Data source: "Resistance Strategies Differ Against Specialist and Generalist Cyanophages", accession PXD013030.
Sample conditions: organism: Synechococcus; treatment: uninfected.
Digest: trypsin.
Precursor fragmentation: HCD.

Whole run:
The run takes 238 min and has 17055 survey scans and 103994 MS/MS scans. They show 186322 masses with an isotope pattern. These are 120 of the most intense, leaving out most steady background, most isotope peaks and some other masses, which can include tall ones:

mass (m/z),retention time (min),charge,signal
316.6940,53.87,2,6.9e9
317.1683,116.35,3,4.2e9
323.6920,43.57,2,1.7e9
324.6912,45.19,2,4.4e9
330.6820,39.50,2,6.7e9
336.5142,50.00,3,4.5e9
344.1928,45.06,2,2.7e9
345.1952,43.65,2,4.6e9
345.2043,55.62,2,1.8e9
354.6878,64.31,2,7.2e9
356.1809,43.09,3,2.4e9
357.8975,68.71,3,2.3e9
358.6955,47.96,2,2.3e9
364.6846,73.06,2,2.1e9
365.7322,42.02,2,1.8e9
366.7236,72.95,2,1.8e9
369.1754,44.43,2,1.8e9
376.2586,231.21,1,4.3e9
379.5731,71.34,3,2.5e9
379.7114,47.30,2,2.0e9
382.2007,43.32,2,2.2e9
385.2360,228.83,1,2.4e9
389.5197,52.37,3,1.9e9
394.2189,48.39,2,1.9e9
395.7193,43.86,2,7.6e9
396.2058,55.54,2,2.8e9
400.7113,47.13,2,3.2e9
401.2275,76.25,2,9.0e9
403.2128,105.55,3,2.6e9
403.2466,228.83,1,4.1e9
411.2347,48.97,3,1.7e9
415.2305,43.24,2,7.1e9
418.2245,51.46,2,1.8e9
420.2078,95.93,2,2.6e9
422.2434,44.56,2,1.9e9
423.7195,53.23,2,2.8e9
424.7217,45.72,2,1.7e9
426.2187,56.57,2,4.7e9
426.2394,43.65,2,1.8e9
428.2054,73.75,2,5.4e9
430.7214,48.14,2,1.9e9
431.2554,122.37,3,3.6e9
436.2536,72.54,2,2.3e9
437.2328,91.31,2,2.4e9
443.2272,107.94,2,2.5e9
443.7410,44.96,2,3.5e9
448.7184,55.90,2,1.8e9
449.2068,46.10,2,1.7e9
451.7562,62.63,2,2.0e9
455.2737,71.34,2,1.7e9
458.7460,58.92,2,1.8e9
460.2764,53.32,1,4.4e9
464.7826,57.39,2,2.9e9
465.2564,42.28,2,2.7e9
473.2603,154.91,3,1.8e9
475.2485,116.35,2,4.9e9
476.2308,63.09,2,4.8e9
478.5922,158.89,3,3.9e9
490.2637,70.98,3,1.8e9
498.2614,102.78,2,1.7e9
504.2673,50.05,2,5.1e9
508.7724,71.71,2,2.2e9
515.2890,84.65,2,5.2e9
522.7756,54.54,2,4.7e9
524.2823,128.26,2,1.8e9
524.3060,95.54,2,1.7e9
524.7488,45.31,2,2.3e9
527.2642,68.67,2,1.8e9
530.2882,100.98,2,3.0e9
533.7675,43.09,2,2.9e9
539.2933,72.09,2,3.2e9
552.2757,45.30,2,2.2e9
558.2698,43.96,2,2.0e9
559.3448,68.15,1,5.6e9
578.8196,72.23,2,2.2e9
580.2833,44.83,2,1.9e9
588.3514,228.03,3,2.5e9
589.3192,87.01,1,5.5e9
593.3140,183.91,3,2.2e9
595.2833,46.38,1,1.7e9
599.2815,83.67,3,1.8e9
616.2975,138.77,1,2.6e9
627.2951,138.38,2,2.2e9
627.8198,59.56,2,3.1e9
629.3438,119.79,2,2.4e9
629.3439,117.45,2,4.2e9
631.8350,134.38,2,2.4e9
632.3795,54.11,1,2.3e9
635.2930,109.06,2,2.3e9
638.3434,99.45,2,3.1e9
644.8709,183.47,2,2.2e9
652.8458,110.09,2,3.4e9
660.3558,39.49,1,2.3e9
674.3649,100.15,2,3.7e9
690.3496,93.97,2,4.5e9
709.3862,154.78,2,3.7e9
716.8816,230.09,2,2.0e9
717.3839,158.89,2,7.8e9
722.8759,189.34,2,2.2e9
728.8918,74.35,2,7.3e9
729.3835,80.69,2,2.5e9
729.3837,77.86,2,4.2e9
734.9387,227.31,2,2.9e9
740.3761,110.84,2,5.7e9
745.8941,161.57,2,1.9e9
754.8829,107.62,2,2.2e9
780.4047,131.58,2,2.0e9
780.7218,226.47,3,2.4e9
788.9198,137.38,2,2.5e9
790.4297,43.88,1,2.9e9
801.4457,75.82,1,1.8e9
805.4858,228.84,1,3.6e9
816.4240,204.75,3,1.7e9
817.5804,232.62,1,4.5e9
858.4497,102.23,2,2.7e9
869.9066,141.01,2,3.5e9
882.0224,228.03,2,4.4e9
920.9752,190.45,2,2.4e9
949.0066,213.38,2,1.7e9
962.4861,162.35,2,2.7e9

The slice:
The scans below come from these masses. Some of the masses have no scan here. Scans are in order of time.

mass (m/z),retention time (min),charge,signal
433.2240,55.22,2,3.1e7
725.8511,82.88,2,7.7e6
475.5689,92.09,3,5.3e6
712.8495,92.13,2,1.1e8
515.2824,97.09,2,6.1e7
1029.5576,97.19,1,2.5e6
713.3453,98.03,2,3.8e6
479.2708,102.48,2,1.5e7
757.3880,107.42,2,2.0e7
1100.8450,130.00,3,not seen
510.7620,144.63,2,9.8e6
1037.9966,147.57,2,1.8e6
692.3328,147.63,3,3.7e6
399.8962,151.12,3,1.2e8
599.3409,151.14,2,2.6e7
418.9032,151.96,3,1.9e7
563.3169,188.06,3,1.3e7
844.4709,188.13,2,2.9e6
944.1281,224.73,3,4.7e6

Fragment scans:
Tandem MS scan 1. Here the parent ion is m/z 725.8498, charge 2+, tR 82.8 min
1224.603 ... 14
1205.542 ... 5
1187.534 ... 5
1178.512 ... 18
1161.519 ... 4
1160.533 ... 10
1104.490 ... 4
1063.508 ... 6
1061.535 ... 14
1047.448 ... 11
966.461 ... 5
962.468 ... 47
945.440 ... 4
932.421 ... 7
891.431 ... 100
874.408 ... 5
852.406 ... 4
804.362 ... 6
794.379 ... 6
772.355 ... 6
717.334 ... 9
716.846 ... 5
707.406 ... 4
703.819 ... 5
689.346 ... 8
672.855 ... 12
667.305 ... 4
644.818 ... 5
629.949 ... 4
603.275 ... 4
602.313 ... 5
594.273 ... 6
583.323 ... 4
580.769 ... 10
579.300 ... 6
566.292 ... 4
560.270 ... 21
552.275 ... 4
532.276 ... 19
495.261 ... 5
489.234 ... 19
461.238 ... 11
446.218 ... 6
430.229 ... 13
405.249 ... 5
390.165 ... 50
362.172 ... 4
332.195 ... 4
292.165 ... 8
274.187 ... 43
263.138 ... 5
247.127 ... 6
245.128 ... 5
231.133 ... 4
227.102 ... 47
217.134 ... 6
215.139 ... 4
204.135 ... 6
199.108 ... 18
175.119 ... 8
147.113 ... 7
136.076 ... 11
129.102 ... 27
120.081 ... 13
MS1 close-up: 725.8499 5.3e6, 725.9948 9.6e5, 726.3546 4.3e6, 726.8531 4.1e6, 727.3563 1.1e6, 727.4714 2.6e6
Candidate sequences:
1) PEYVAPGGNAYGQK (prob. 99%)
Peak assignments:
147.11 → y1 +K
332.20 → y3 +GQ
495.26 → y4 +Y
566.29 → y5 +A
794.38 → y8 +GGN
891.43 → y9 +P
446.22 → y9^2
962.47 → y10 +A
1061.54 → y11 +V
1224.60 → y12 +Y
227.10 → b2 +PE
390.17 → b3 +Y
489.23 → b4 +V
560.27 → b5 +A
129.10 → y1-H2O
874.41 → y9-NH3
945.44 → y10-NH3
199.11 → a2
362.17 → a3
461.24 → a4
532.28 → a5
716.85 → precursor-H2O^2
717.33 → precursor-NH3^2
263.14 → int. YV
136.08 → imm(Y)

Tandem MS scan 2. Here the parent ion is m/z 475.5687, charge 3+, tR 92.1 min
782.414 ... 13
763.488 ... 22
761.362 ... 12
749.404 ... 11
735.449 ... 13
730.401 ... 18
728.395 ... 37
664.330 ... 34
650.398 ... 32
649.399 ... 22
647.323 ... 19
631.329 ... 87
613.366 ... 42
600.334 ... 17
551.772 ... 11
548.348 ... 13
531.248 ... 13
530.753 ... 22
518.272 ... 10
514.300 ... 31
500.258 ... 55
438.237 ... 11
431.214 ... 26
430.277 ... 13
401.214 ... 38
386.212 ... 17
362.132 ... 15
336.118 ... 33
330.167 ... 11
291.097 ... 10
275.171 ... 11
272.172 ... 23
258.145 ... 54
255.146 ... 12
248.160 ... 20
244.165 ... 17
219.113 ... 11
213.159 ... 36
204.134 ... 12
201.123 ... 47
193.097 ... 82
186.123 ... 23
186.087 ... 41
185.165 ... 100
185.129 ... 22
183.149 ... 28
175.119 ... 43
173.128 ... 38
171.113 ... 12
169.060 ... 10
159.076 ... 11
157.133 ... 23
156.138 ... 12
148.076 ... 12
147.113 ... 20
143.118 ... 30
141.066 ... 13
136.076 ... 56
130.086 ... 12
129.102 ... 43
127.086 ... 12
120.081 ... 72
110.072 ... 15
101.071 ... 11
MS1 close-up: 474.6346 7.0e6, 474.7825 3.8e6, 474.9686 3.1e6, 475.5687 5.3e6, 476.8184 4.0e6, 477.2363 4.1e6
Candidate sequences:
1) LATTYNNFNNPR (prob. 99%)
Peak assignments:
175.12 → y1 +R
272.17 → y2 +P
386.21 → y3 +N
500.26 → y4 +N
647.32 → y5 +F
761.36 → y6 +N
185.13 → b2 +LA
664.33 → b6
255.15 → y2-NH3
157.13 → a2
120.08 → imm(F)
136.08 → imm(Y)

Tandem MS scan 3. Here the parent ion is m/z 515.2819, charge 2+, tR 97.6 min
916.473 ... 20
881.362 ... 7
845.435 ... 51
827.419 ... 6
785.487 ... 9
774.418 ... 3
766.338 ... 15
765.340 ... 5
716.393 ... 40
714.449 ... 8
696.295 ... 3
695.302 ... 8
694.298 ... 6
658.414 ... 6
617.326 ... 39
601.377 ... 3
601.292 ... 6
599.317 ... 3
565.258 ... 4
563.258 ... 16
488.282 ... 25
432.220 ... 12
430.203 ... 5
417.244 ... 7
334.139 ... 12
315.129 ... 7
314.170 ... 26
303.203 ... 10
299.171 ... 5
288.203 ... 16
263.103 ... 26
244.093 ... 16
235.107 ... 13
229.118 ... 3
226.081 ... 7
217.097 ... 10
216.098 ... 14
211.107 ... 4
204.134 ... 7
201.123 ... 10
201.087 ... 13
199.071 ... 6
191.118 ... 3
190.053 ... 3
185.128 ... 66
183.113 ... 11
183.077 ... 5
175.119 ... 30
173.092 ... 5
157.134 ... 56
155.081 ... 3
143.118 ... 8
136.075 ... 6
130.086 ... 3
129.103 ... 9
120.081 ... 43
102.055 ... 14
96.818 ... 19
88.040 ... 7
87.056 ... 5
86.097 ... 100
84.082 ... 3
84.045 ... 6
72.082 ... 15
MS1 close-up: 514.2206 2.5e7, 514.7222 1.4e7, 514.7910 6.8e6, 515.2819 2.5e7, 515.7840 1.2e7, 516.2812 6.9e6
Candidate sequences:
1) LAEVEAELR (prob. 99%)
Peak assignments:
175.12 → y1 +R
288.20 → y2 +L
417.24 → y3 +E
488.28 → y4 +A
617.33 → y5 +E
716.39 → y6 +V
845.44 → y7 +E
916.47 → y8 +A
185.13 → b2 +LA
314.17 → b3 +E
599.32 → y5-H2O
827.42 → y7-H2O
157.13 → a2
173.09 → int. AE-CO
183.08 → int. AE-H2O
201.09 → int. AE
201.12 → int. EV-CO
211.11 → int. EV-H2O
229.12 → int. EV
72.08 → imm(V)
84.05 → imm(E-H2O)
86.10 → imm(L/I)
102.06 → imm(E)
Likely interfering peptide: FDAMMAADR, charge 2, m/z 514.22; its peaks: b2 263.10, b3 334.14, y4 432.22, y5 563.26, y6 694.30, y7 765.34

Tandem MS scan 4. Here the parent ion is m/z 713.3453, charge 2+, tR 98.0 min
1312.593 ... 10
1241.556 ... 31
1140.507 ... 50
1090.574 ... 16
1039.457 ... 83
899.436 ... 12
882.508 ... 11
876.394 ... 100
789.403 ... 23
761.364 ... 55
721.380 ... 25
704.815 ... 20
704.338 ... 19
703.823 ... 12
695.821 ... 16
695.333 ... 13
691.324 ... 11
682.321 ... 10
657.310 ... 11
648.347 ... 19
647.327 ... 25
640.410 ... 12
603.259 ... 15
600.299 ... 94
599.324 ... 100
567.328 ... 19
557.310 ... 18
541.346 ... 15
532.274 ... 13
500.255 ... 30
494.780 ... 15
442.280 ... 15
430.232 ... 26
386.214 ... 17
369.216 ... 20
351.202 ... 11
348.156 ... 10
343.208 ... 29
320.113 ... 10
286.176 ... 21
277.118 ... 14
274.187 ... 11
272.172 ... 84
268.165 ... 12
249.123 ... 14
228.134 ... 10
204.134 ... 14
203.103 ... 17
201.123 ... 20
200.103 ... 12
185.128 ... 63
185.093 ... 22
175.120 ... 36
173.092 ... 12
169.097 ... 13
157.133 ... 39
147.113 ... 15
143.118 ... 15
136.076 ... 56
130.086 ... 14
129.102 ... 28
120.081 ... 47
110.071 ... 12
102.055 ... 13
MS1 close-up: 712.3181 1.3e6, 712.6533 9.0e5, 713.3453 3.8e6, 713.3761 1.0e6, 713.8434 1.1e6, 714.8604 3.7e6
Against scan 2, the neutral mass is about 0.99 Da heavier. Shared peaks include that scan's b2, y1, y2, y3, y4, y5 and y6.
Candidate sequences:
1) LATTYN[+0.9840]NFNNPR (prob. 90%)
Peak assignments:
175.12 → y1 +R
272.17 → y2 +P
386.21 → y3 +N
500.26 → y4 +N
647.33 → y5 +F
761.36 → y6 +N
876.39 → y7 +N[+0.9840]
1039.46 → y8 +Y
1140.51 → y9 +T
1241.56 → y10 +T
1312.59 → y11 +A
185.13 → b2 +LA
286.18 → b3 +T
268.17 → b3-H2O
369.22 → b4-H2O
532.27 → b5-H2O
157.13 → a2
704.34 → precursor-H2O^2
173.09 → int. AT
185.09 → int. TT-H2O
203.10 → int. TT
120.08 → imm(F)
136.08 → imm(Y)

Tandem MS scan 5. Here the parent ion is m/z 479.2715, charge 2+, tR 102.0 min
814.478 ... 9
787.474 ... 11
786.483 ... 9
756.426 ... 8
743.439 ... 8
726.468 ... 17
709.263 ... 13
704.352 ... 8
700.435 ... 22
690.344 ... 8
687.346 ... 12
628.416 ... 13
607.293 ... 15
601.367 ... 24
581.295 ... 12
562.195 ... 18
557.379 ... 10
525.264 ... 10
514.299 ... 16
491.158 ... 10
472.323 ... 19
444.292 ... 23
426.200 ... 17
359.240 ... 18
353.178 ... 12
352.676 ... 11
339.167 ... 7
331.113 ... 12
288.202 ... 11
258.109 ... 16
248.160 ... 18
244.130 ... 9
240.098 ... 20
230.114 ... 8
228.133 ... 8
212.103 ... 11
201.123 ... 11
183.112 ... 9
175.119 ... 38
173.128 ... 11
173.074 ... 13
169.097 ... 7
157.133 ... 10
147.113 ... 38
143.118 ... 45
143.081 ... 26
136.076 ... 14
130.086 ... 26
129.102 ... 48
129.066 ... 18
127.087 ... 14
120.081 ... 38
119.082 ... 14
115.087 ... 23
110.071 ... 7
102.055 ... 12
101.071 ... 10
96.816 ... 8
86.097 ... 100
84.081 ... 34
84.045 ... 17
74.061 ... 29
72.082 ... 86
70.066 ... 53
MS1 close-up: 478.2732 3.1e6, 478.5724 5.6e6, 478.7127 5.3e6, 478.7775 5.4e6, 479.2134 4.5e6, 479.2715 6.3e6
Candidate sequences:
1) EQVELALR (prob. 99%)
Peak assignments:
175.12 → y1 +R
288.20 → y2 +L
359.24 → y3 +A
472.32 → y4 +L
601.37 → y5 +E
700.44 → y6 +V
258.11 → b2 +EQ
240.10 → b2-H2O
339.17 → b3-H2O
581.30 → b5-H2O
102.06 → a1
230.11 → a2
72.08 → imm(V)
84.05 → imm(E-H2O)
86.10 → imm(L/I)
101.07 → imm(Q)

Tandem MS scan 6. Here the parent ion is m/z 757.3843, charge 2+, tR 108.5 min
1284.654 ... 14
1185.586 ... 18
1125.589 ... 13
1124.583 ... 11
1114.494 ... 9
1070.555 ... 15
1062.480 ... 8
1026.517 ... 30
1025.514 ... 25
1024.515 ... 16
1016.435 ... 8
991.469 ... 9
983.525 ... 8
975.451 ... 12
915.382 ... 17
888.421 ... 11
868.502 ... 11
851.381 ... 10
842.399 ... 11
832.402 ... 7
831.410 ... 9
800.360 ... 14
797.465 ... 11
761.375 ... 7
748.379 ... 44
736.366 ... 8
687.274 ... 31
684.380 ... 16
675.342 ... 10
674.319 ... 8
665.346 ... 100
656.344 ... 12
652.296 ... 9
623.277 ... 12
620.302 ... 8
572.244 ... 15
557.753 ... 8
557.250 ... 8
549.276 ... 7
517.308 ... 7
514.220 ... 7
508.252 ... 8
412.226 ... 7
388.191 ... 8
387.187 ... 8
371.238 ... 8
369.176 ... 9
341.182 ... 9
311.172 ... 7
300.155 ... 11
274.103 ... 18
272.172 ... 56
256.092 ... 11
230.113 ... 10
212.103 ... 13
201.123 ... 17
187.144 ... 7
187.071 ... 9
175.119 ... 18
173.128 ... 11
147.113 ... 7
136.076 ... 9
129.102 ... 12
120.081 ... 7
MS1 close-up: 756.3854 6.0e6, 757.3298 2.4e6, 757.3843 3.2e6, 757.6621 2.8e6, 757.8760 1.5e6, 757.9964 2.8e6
Candidate sequences:
1) QTVDSDALNQAVPR (prob. 99%)
Peak assignments:
175.12 → y1 +R
272.17 → y2 +P
371.24 → y3 +V
684.38 → y6 +NQA
797.47 → y7 +L
868.50 → y8 +A
983.53 → y9 +D
1070.56 → y10 +S
1185.59 → y11 +D
1284.65 → y12 +V
230.11 → b2 +QT
212.10 → b2-H2O
311.17 → b3-H2O
514.22 → b5-NH3
748.38 → precursor-H2O^2
256.09 → int. SDA-H2O
274.10 → int. SDA
300.16 → int. DAL
387.19 → int. SDAL

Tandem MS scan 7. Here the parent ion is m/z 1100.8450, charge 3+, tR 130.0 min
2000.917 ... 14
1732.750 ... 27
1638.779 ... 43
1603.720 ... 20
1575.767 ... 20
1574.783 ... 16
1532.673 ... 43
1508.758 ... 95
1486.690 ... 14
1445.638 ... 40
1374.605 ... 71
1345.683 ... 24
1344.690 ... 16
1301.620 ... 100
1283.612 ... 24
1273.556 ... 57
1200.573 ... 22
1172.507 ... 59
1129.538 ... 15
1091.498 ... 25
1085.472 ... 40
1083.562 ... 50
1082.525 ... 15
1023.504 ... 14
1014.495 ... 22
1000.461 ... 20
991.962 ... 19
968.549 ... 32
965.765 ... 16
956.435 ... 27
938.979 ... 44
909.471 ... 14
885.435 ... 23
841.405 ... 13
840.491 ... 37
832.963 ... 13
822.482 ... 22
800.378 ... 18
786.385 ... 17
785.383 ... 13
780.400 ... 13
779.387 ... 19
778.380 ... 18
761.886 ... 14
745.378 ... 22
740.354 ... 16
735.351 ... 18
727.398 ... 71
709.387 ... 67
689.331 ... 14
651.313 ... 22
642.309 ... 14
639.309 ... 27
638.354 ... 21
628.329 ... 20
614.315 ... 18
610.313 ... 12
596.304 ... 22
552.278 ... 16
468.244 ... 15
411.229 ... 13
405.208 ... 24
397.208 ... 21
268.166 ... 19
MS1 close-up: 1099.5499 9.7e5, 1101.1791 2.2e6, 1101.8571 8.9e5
Candidate sequences:
1) ATTEVKDPATDATPAVEASATTSEDTTSFTER (prob. 99%)
Peak assignments:
405.21 → y3 +TER
552.28 → y4 +F
639.31 → y5 +S
740.35 → y6 +T
841.41 → y7 +T
956.44 → y8 +D
1085.47 → y9 +E
1172.51 → y10 +S
1273.56 → y11 +T
1374.61 → y12 +T
1445.64 → y13 +A
1532.67 → y14 +S
1603.72 → y15 +A
1732.75 → y16 +E
1000.46 → y19^2 +PAV
745.38 → b7
1129.54 → b11
1200.57 → b12 +A
1301.62 → b13 +T
651.31 → b13^2
735.35 → b15^2 +PA
1283.61 → b13-H2O
642.31 → b13-H2O^2
268.17 → int. PAV
397.21 → int. PAVE
468.24 → int. PAVEA

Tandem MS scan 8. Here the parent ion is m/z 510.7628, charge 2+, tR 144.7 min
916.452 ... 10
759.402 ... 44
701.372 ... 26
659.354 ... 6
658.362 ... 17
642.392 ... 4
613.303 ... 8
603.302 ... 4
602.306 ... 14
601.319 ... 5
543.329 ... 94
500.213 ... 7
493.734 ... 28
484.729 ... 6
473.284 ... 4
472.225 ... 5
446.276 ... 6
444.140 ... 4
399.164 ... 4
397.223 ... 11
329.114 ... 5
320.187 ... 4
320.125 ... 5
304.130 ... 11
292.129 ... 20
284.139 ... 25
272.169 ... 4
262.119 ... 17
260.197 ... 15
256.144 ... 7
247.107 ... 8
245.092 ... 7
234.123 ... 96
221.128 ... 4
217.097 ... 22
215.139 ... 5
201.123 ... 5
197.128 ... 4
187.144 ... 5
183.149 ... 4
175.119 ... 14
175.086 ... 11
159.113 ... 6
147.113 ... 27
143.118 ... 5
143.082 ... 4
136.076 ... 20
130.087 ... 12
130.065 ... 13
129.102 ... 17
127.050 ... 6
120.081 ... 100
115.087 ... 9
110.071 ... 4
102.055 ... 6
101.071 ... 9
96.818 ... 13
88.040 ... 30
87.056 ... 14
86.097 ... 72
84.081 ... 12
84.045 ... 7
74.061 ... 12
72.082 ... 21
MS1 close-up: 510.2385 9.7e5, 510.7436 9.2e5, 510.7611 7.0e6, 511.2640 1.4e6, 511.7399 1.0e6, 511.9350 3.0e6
Candidate sequences:
1) NFTDPWIK (prob. 99%)
Peak assignments:
147.11 → y1 +K
260.20 → y2 +I
446.28 → y3 +W
543.33 → y4 +P
272.17 → y4^2
759.40 → y6 +TD
262.12 → b2 +NF
129.10 → y1-H2O
130.09 → y1-NH3
245.09 → b2-NH3
87.06 → a1
234.12 → a2
256.14 → int. PW-CO
284.14 → int. PW
397.22 → int. PWI
399.16 → int. DPW
500.21 → int. TDPW
74.06 → imm(T)
84.08 → imm(K-NH3)
86.10 → imm(L/I)
88.04 → imm(D)
120.08 → imm(F)

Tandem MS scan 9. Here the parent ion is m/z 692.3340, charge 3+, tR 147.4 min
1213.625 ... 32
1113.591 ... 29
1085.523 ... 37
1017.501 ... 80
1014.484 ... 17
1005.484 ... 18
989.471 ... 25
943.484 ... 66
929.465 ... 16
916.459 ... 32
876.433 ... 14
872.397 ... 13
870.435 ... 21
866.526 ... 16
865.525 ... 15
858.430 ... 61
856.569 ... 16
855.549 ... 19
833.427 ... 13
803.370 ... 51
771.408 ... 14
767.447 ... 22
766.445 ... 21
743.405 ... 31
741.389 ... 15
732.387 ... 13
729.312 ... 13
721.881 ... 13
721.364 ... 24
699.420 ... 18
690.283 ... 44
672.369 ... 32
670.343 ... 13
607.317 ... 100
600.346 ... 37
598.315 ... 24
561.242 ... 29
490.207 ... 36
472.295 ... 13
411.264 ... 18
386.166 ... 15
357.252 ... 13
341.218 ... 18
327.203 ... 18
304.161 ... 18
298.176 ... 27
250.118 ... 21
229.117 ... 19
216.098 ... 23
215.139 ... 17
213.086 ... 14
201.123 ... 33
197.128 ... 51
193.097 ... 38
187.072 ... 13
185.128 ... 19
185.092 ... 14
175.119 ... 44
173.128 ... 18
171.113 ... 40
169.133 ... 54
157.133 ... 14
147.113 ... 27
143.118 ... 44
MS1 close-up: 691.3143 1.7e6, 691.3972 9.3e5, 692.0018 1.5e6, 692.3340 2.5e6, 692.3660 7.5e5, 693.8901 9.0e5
Candidate sequences:
1) NEIRDIESGAMDASNNPLK as its M+1 isotope (prob. 99%)
Peak assignments:
147.11 → y1 +K
357.25 → y3 +PL
672.37 → y6 +SNN
743.41 → y7 +A
858.43 → y8 +D
989.47 → y9 +M
741.39 → b6
870.44 → b7 +E
1014.48 → b9 +SG
1085.52 → b10 +A
216.10 → a2

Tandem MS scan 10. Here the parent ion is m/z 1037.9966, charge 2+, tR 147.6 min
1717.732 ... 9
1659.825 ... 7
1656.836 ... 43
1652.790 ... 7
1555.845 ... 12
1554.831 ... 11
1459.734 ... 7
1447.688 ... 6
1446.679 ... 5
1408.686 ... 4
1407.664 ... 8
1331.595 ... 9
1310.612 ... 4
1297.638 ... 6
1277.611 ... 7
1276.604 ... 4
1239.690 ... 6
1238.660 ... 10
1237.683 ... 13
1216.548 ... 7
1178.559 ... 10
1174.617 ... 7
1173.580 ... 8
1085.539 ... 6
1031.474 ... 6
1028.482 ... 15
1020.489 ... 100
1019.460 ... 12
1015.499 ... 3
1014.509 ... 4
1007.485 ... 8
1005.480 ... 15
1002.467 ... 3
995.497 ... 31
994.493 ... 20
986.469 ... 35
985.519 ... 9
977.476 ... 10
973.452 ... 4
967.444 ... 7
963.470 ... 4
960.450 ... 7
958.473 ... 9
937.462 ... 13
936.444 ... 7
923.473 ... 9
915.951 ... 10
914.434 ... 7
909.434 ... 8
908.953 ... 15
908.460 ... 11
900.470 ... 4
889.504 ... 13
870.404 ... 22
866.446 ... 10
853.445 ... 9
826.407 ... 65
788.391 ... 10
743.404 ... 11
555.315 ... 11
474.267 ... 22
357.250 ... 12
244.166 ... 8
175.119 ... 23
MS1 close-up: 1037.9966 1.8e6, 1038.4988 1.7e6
Candidate sequences:
1) NEIRDIESGAMDASNNPLK as its M+1 isotope (prob. 55%)
Peak assignments:
357.25 → y3 +PLK
743.40 → y7
1446.68 → y14
915.95 → y17^2 +IRD
1085.54 → b10
1216.55 → b11 +M
1331.60 → b12 +D
1717.73 → b16
1028.48 → precursor-H2O^2
1447.69 → y14 M+1

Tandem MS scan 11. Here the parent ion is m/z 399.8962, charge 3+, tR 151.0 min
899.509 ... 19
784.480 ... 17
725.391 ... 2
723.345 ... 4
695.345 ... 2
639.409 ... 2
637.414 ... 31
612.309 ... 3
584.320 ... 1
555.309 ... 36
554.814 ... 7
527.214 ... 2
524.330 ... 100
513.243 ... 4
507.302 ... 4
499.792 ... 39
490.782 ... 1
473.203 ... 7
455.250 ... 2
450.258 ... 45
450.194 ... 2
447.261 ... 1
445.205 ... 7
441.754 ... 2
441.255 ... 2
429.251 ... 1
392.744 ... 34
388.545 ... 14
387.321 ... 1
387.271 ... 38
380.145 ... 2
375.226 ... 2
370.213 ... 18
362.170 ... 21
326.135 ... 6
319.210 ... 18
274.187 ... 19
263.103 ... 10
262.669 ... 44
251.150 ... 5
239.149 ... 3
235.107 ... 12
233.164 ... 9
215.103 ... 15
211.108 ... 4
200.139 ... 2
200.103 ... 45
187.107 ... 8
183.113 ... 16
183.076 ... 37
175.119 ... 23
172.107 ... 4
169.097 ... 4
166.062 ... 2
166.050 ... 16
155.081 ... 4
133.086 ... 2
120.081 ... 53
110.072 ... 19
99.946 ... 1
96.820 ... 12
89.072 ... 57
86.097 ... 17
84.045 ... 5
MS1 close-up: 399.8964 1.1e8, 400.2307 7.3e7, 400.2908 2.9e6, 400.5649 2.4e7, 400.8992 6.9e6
Candidate sequences:
1) AQVDFIHLVR (prob. 99%)
Peak assignments:
175.12 → y1 +R
274.19 → y2 +V
387.27 → y3 +L
524.33 → y4 +H
262.67 → y4^2
637.41 → y5 +I
319.21 → y5^2
784.48 → y6 +F
392.74 → y6^2
899.51 → y7 +D
450.26 → y7^2
499.79 → y8^2 +V
200.10 → b2 +AQ
507.30 → y4-NH3
441.26 → y7-H2O^2
490.78 → y8-H2O^2
554.81 → y9-H2O^2
555.31 → y9-NH3^2
183.08 → b2-NH3
172.11 → a2
187.11 → int. VD-CO
215.10 → int. VD
235.11 → int. DF-CO
251.15 → int. IH
263.10 → int. DF
362.17 → int. VDF
513.24 → int. DFIH
84.05 → imm(Q-NH3)
86.10 → imm(L/I)
110.07 → imm(H)
120.08 → imm(F)
441.75 → y7-H2O^2 M+1

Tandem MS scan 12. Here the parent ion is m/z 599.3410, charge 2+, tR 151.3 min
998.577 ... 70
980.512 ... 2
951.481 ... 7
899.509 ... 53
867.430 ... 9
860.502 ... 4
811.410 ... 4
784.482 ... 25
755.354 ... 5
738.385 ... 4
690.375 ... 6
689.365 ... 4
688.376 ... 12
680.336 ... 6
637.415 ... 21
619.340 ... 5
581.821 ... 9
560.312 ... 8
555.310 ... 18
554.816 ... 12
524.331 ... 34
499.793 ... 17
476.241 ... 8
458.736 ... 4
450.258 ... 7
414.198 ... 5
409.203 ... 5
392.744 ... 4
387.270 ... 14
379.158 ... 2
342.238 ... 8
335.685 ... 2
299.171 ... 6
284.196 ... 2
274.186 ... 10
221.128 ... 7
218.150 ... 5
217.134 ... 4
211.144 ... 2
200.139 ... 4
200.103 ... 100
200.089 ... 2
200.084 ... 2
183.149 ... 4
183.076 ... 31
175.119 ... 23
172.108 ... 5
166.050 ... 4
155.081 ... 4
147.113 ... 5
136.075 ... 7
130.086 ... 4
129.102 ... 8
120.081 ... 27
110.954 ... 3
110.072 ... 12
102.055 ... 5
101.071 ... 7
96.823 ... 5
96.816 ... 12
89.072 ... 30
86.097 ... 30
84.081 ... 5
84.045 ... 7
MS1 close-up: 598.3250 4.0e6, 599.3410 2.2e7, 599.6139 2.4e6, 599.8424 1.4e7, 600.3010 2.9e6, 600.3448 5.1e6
The same neutral mass as scan 11, at another charge and at about the same time. The peaks in common include that scan's y3, y4, y5, y6, y6^2, y7, y7^2 and y8^2.
Candidate sequences:
1) AQVDFIHLVR (prob. 99%)
Peak assignments:
175.12 → y1 +R
274.19 → y2 +V
387.27 → y3 +L
524.33 → y4 +H
637.42 → y5 +I
784.48 → y6 +F
392.74 → y6^2
899.51 → y7 +D
450.26 → y7^2
998.58 → y8 +V
499.79 → y8^2
200.10 → b2 +AQ
299.17 → b3 +V
414.20 → b4 +D
811.41 → b7 +FIH
554.82 → y9-H2O^2
555.31 → y9-NH3^2
183.08 → b2-NH3
172.11 → a2
84.05 → imm(Q-NH3)
86.10 → imm(L/I)
101.07 → imm(Q)
110.07 → imm(H)
120.08 → imm(F)

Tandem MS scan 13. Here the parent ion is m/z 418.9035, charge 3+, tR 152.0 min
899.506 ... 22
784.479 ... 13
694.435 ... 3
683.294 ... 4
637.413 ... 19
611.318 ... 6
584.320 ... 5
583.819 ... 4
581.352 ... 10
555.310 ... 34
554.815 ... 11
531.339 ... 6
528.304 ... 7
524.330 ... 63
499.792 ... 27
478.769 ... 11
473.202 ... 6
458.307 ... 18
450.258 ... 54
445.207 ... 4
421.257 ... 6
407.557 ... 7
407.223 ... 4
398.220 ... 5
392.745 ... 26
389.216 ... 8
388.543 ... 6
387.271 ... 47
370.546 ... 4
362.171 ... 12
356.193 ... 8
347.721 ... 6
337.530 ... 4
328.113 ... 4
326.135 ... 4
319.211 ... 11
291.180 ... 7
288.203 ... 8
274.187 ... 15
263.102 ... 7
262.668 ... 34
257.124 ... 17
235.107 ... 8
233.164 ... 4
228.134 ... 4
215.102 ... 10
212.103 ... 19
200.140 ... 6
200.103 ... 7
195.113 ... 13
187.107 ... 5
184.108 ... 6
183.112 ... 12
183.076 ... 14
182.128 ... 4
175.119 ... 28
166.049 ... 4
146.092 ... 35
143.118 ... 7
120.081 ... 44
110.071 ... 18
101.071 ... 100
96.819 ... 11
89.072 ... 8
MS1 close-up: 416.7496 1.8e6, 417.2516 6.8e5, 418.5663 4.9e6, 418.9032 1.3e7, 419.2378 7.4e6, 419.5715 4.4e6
Relative to scan 12, this peptide measures about 57.02 Da heavier. Shared peaks include that scan's y3, y4, y5, y6, y6^2, y7, y7^2 and y8^2. Moved by the same mass: that scan's b2 to 257.12, b3 to 356.19.
Candidate sequences:
1) [+57.0215]-AQVDFIHLVR (prob. 70%)
Peak assignments:
175.12 → y1 +R
274.19 → y2 +V
387.27 → y3 +L
524.33 → y4 +H
262.67 → y4^2
637.41 → y5 +I
319.21 → y5^2
784.48 → y6 +F
392.75 → y6^2
899.51 → y7 +D
450.26 → y7^2
499.79 → y8^2 +V
257.12 → b2 +[+57.0215]-AQ
356.19 → b3 +V
554.82 → y9-H2O^2
555.31 → y9-NH3^2
101.07 → a1
187.11 → int. VD-CO
200.14 → int. QV-CO
215.10 → int. VD
228.13 → int. QV
235.11 → int. DF-CO
263.10 → int. DF
362.17 → int. VDF
398.22 → int. FIH
110.07 → imm(H)
120.08 → imm(F)

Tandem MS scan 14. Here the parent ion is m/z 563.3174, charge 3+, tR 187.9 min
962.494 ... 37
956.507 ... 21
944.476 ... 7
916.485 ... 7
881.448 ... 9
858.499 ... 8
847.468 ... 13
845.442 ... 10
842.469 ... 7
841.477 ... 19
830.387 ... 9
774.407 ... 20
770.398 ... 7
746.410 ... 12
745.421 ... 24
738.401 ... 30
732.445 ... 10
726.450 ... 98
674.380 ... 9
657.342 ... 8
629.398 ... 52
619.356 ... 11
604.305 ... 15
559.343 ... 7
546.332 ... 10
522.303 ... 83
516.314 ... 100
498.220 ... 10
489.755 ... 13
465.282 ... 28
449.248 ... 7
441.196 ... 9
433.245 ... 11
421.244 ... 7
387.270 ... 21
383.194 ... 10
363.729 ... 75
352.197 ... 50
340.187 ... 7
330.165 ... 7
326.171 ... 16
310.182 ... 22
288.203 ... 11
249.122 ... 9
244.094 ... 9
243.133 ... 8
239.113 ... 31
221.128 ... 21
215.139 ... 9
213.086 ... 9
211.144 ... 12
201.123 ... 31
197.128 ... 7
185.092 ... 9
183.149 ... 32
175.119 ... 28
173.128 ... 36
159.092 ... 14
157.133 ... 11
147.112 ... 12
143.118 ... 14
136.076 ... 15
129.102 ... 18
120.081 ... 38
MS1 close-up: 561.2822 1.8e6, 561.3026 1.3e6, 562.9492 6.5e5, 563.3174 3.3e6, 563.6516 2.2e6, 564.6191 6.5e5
Candidate sequences:
1) THLLGPLDDPIEVLR (prob. 99%)
Peak assignments:
175.12 → y1 +R
288.20 → y2 +L
387.27 → y3 +V
516.31 → y4 +E
629.40 → y5 +I
726.45 → y6 +P
363.73 → y6^2
841.48 → y7 +D
421.24 → y7^2
956.51 → y8 +D
239.11 → b2 +TH
352.20 → b3 +L
465.28 → b4 +L
522.30 → b5 +G
619.36 → b6 +P
310.18 → b6^2
732.45 → b7 +L
847.47 → b8 +D
962.49 → b9 +D
944.48 → b9-H2O
183.15 → int. PL-CO
185.09 → int. DP-CO
211.14 → int. PL
213.09 → int. DP
215.14 → int. IE-CO
243.13 → int. IE
326.17 → int. PLD
340.19 → int. PIE
383.19 → int. GPLD
441.20 → int. PLDD
Likely interfering peptide: SLEASVNELAQITGQK, charge 3, m/z 563.30; its peaks: y1 147.11, b2 201.12, b3 330.17, y6 674.38, y7 745.42, b8 830.39, y8 858.50

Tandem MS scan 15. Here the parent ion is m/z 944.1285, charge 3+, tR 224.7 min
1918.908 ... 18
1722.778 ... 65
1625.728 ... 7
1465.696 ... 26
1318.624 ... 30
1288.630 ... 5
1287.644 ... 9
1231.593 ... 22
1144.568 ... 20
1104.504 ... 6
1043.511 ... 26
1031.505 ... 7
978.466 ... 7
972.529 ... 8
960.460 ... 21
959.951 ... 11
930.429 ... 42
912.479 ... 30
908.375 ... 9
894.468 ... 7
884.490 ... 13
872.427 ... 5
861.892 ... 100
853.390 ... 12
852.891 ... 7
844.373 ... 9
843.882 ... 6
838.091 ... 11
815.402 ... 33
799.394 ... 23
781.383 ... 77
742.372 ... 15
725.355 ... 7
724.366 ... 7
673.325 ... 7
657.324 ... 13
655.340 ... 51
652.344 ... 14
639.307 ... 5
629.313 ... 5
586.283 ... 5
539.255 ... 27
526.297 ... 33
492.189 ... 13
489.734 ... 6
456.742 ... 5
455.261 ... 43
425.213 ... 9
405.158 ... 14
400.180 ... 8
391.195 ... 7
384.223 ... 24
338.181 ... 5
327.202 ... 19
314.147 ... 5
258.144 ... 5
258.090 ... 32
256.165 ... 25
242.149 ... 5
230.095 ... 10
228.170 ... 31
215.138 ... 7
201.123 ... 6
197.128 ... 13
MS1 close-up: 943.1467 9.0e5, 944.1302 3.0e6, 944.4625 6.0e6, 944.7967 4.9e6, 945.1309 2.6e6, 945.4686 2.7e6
Candidate sequences:
1) [+57.0215]-VVAGAAESGIPVPC[+57.0215]FSSTLDYINSYR (prob. 75%)
Peak assignments:
338.18 → y2 +YR
425.21 → y3 +S
539.26 → y4 +N
652.34 → y5 +I
815.40 → y6 +Y
930.43 → y7 +D
1043.51 → y8 +L
1144.57 → y9 +T
1231.59 → y10 +S
1318.62 → y11 +S
1465.70 → y12 +F
1625.73 → y13 +C[+57.0215]
1722.78 → y14 +P
861.89 → y14^2
1918.91 → y16 +PV
959.95 → y16^2
256.17 → b2 +[+57.0215]-VV
327.20 → b3 +A
384.22 → b4 +G
455.26 → b5 +A
526.30 → b6 +A
655.34 → b7 +E
742.37 → b8 +S
799.39 → b9 +G
912.48 → b10 +I
852.89 → y14-H2O^2
724.37 → b8-H2O
781.38 → b9-H2O
894.47 → b10-H2O
228.17 → a2
197.13 → int. PV
215.14 → int. TL
230.10 → int. PC[+57.0215]-CO
258.09 → int. PC[+57.0215]
258.14 → int. SGI
391.20 → int. YIN
405.16 → int. PC[+57.0215]F
492.19 → int. PC[+57.0215]FS
853.39 → y14-H2O^2 M+1
960.46 → y16^2 M+1

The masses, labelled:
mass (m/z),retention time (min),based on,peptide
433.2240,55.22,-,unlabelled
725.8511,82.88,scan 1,PEYVAPGGNAYGQK
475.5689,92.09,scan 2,LATTYNNFNNPR
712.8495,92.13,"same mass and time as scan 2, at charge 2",LATTYNNFNNPR
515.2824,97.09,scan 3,LAEVEAELR
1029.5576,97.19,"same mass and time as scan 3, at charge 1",LAEVEAELR
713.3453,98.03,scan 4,LATTYN[+0.9840]NFNNPR
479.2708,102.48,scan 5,EQVELALR
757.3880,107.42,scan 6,QTVDSDALNQAVPR
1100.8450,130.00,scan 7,ATTEVKDPATDATPAVEASATTSEDTTSFTER
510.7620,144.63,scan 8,NFTDPWIK
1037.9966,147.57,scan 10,NEIRDIESGAMDASNNPLK as its M+1 isotope (uncertain)
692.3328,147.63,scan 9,NEIRDIESGAMDASNNPLK as its M+1 isotope
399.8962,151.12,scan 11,AQVDFIHLVR
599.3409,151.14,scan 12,AQVDFIHLVR
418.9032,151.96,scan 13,[+57.0215]-AQVDFIHLVR (uncertain)
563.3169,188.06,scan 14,THLLGPLDDPIEVLR
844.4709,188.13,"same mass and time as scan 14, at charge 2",THLLGPLDDPIEVLR
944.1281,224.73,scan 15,[+57.0215]-VVAGAAESGIPVPC[+57.0215]FSSTLDYINSYR (uncertain)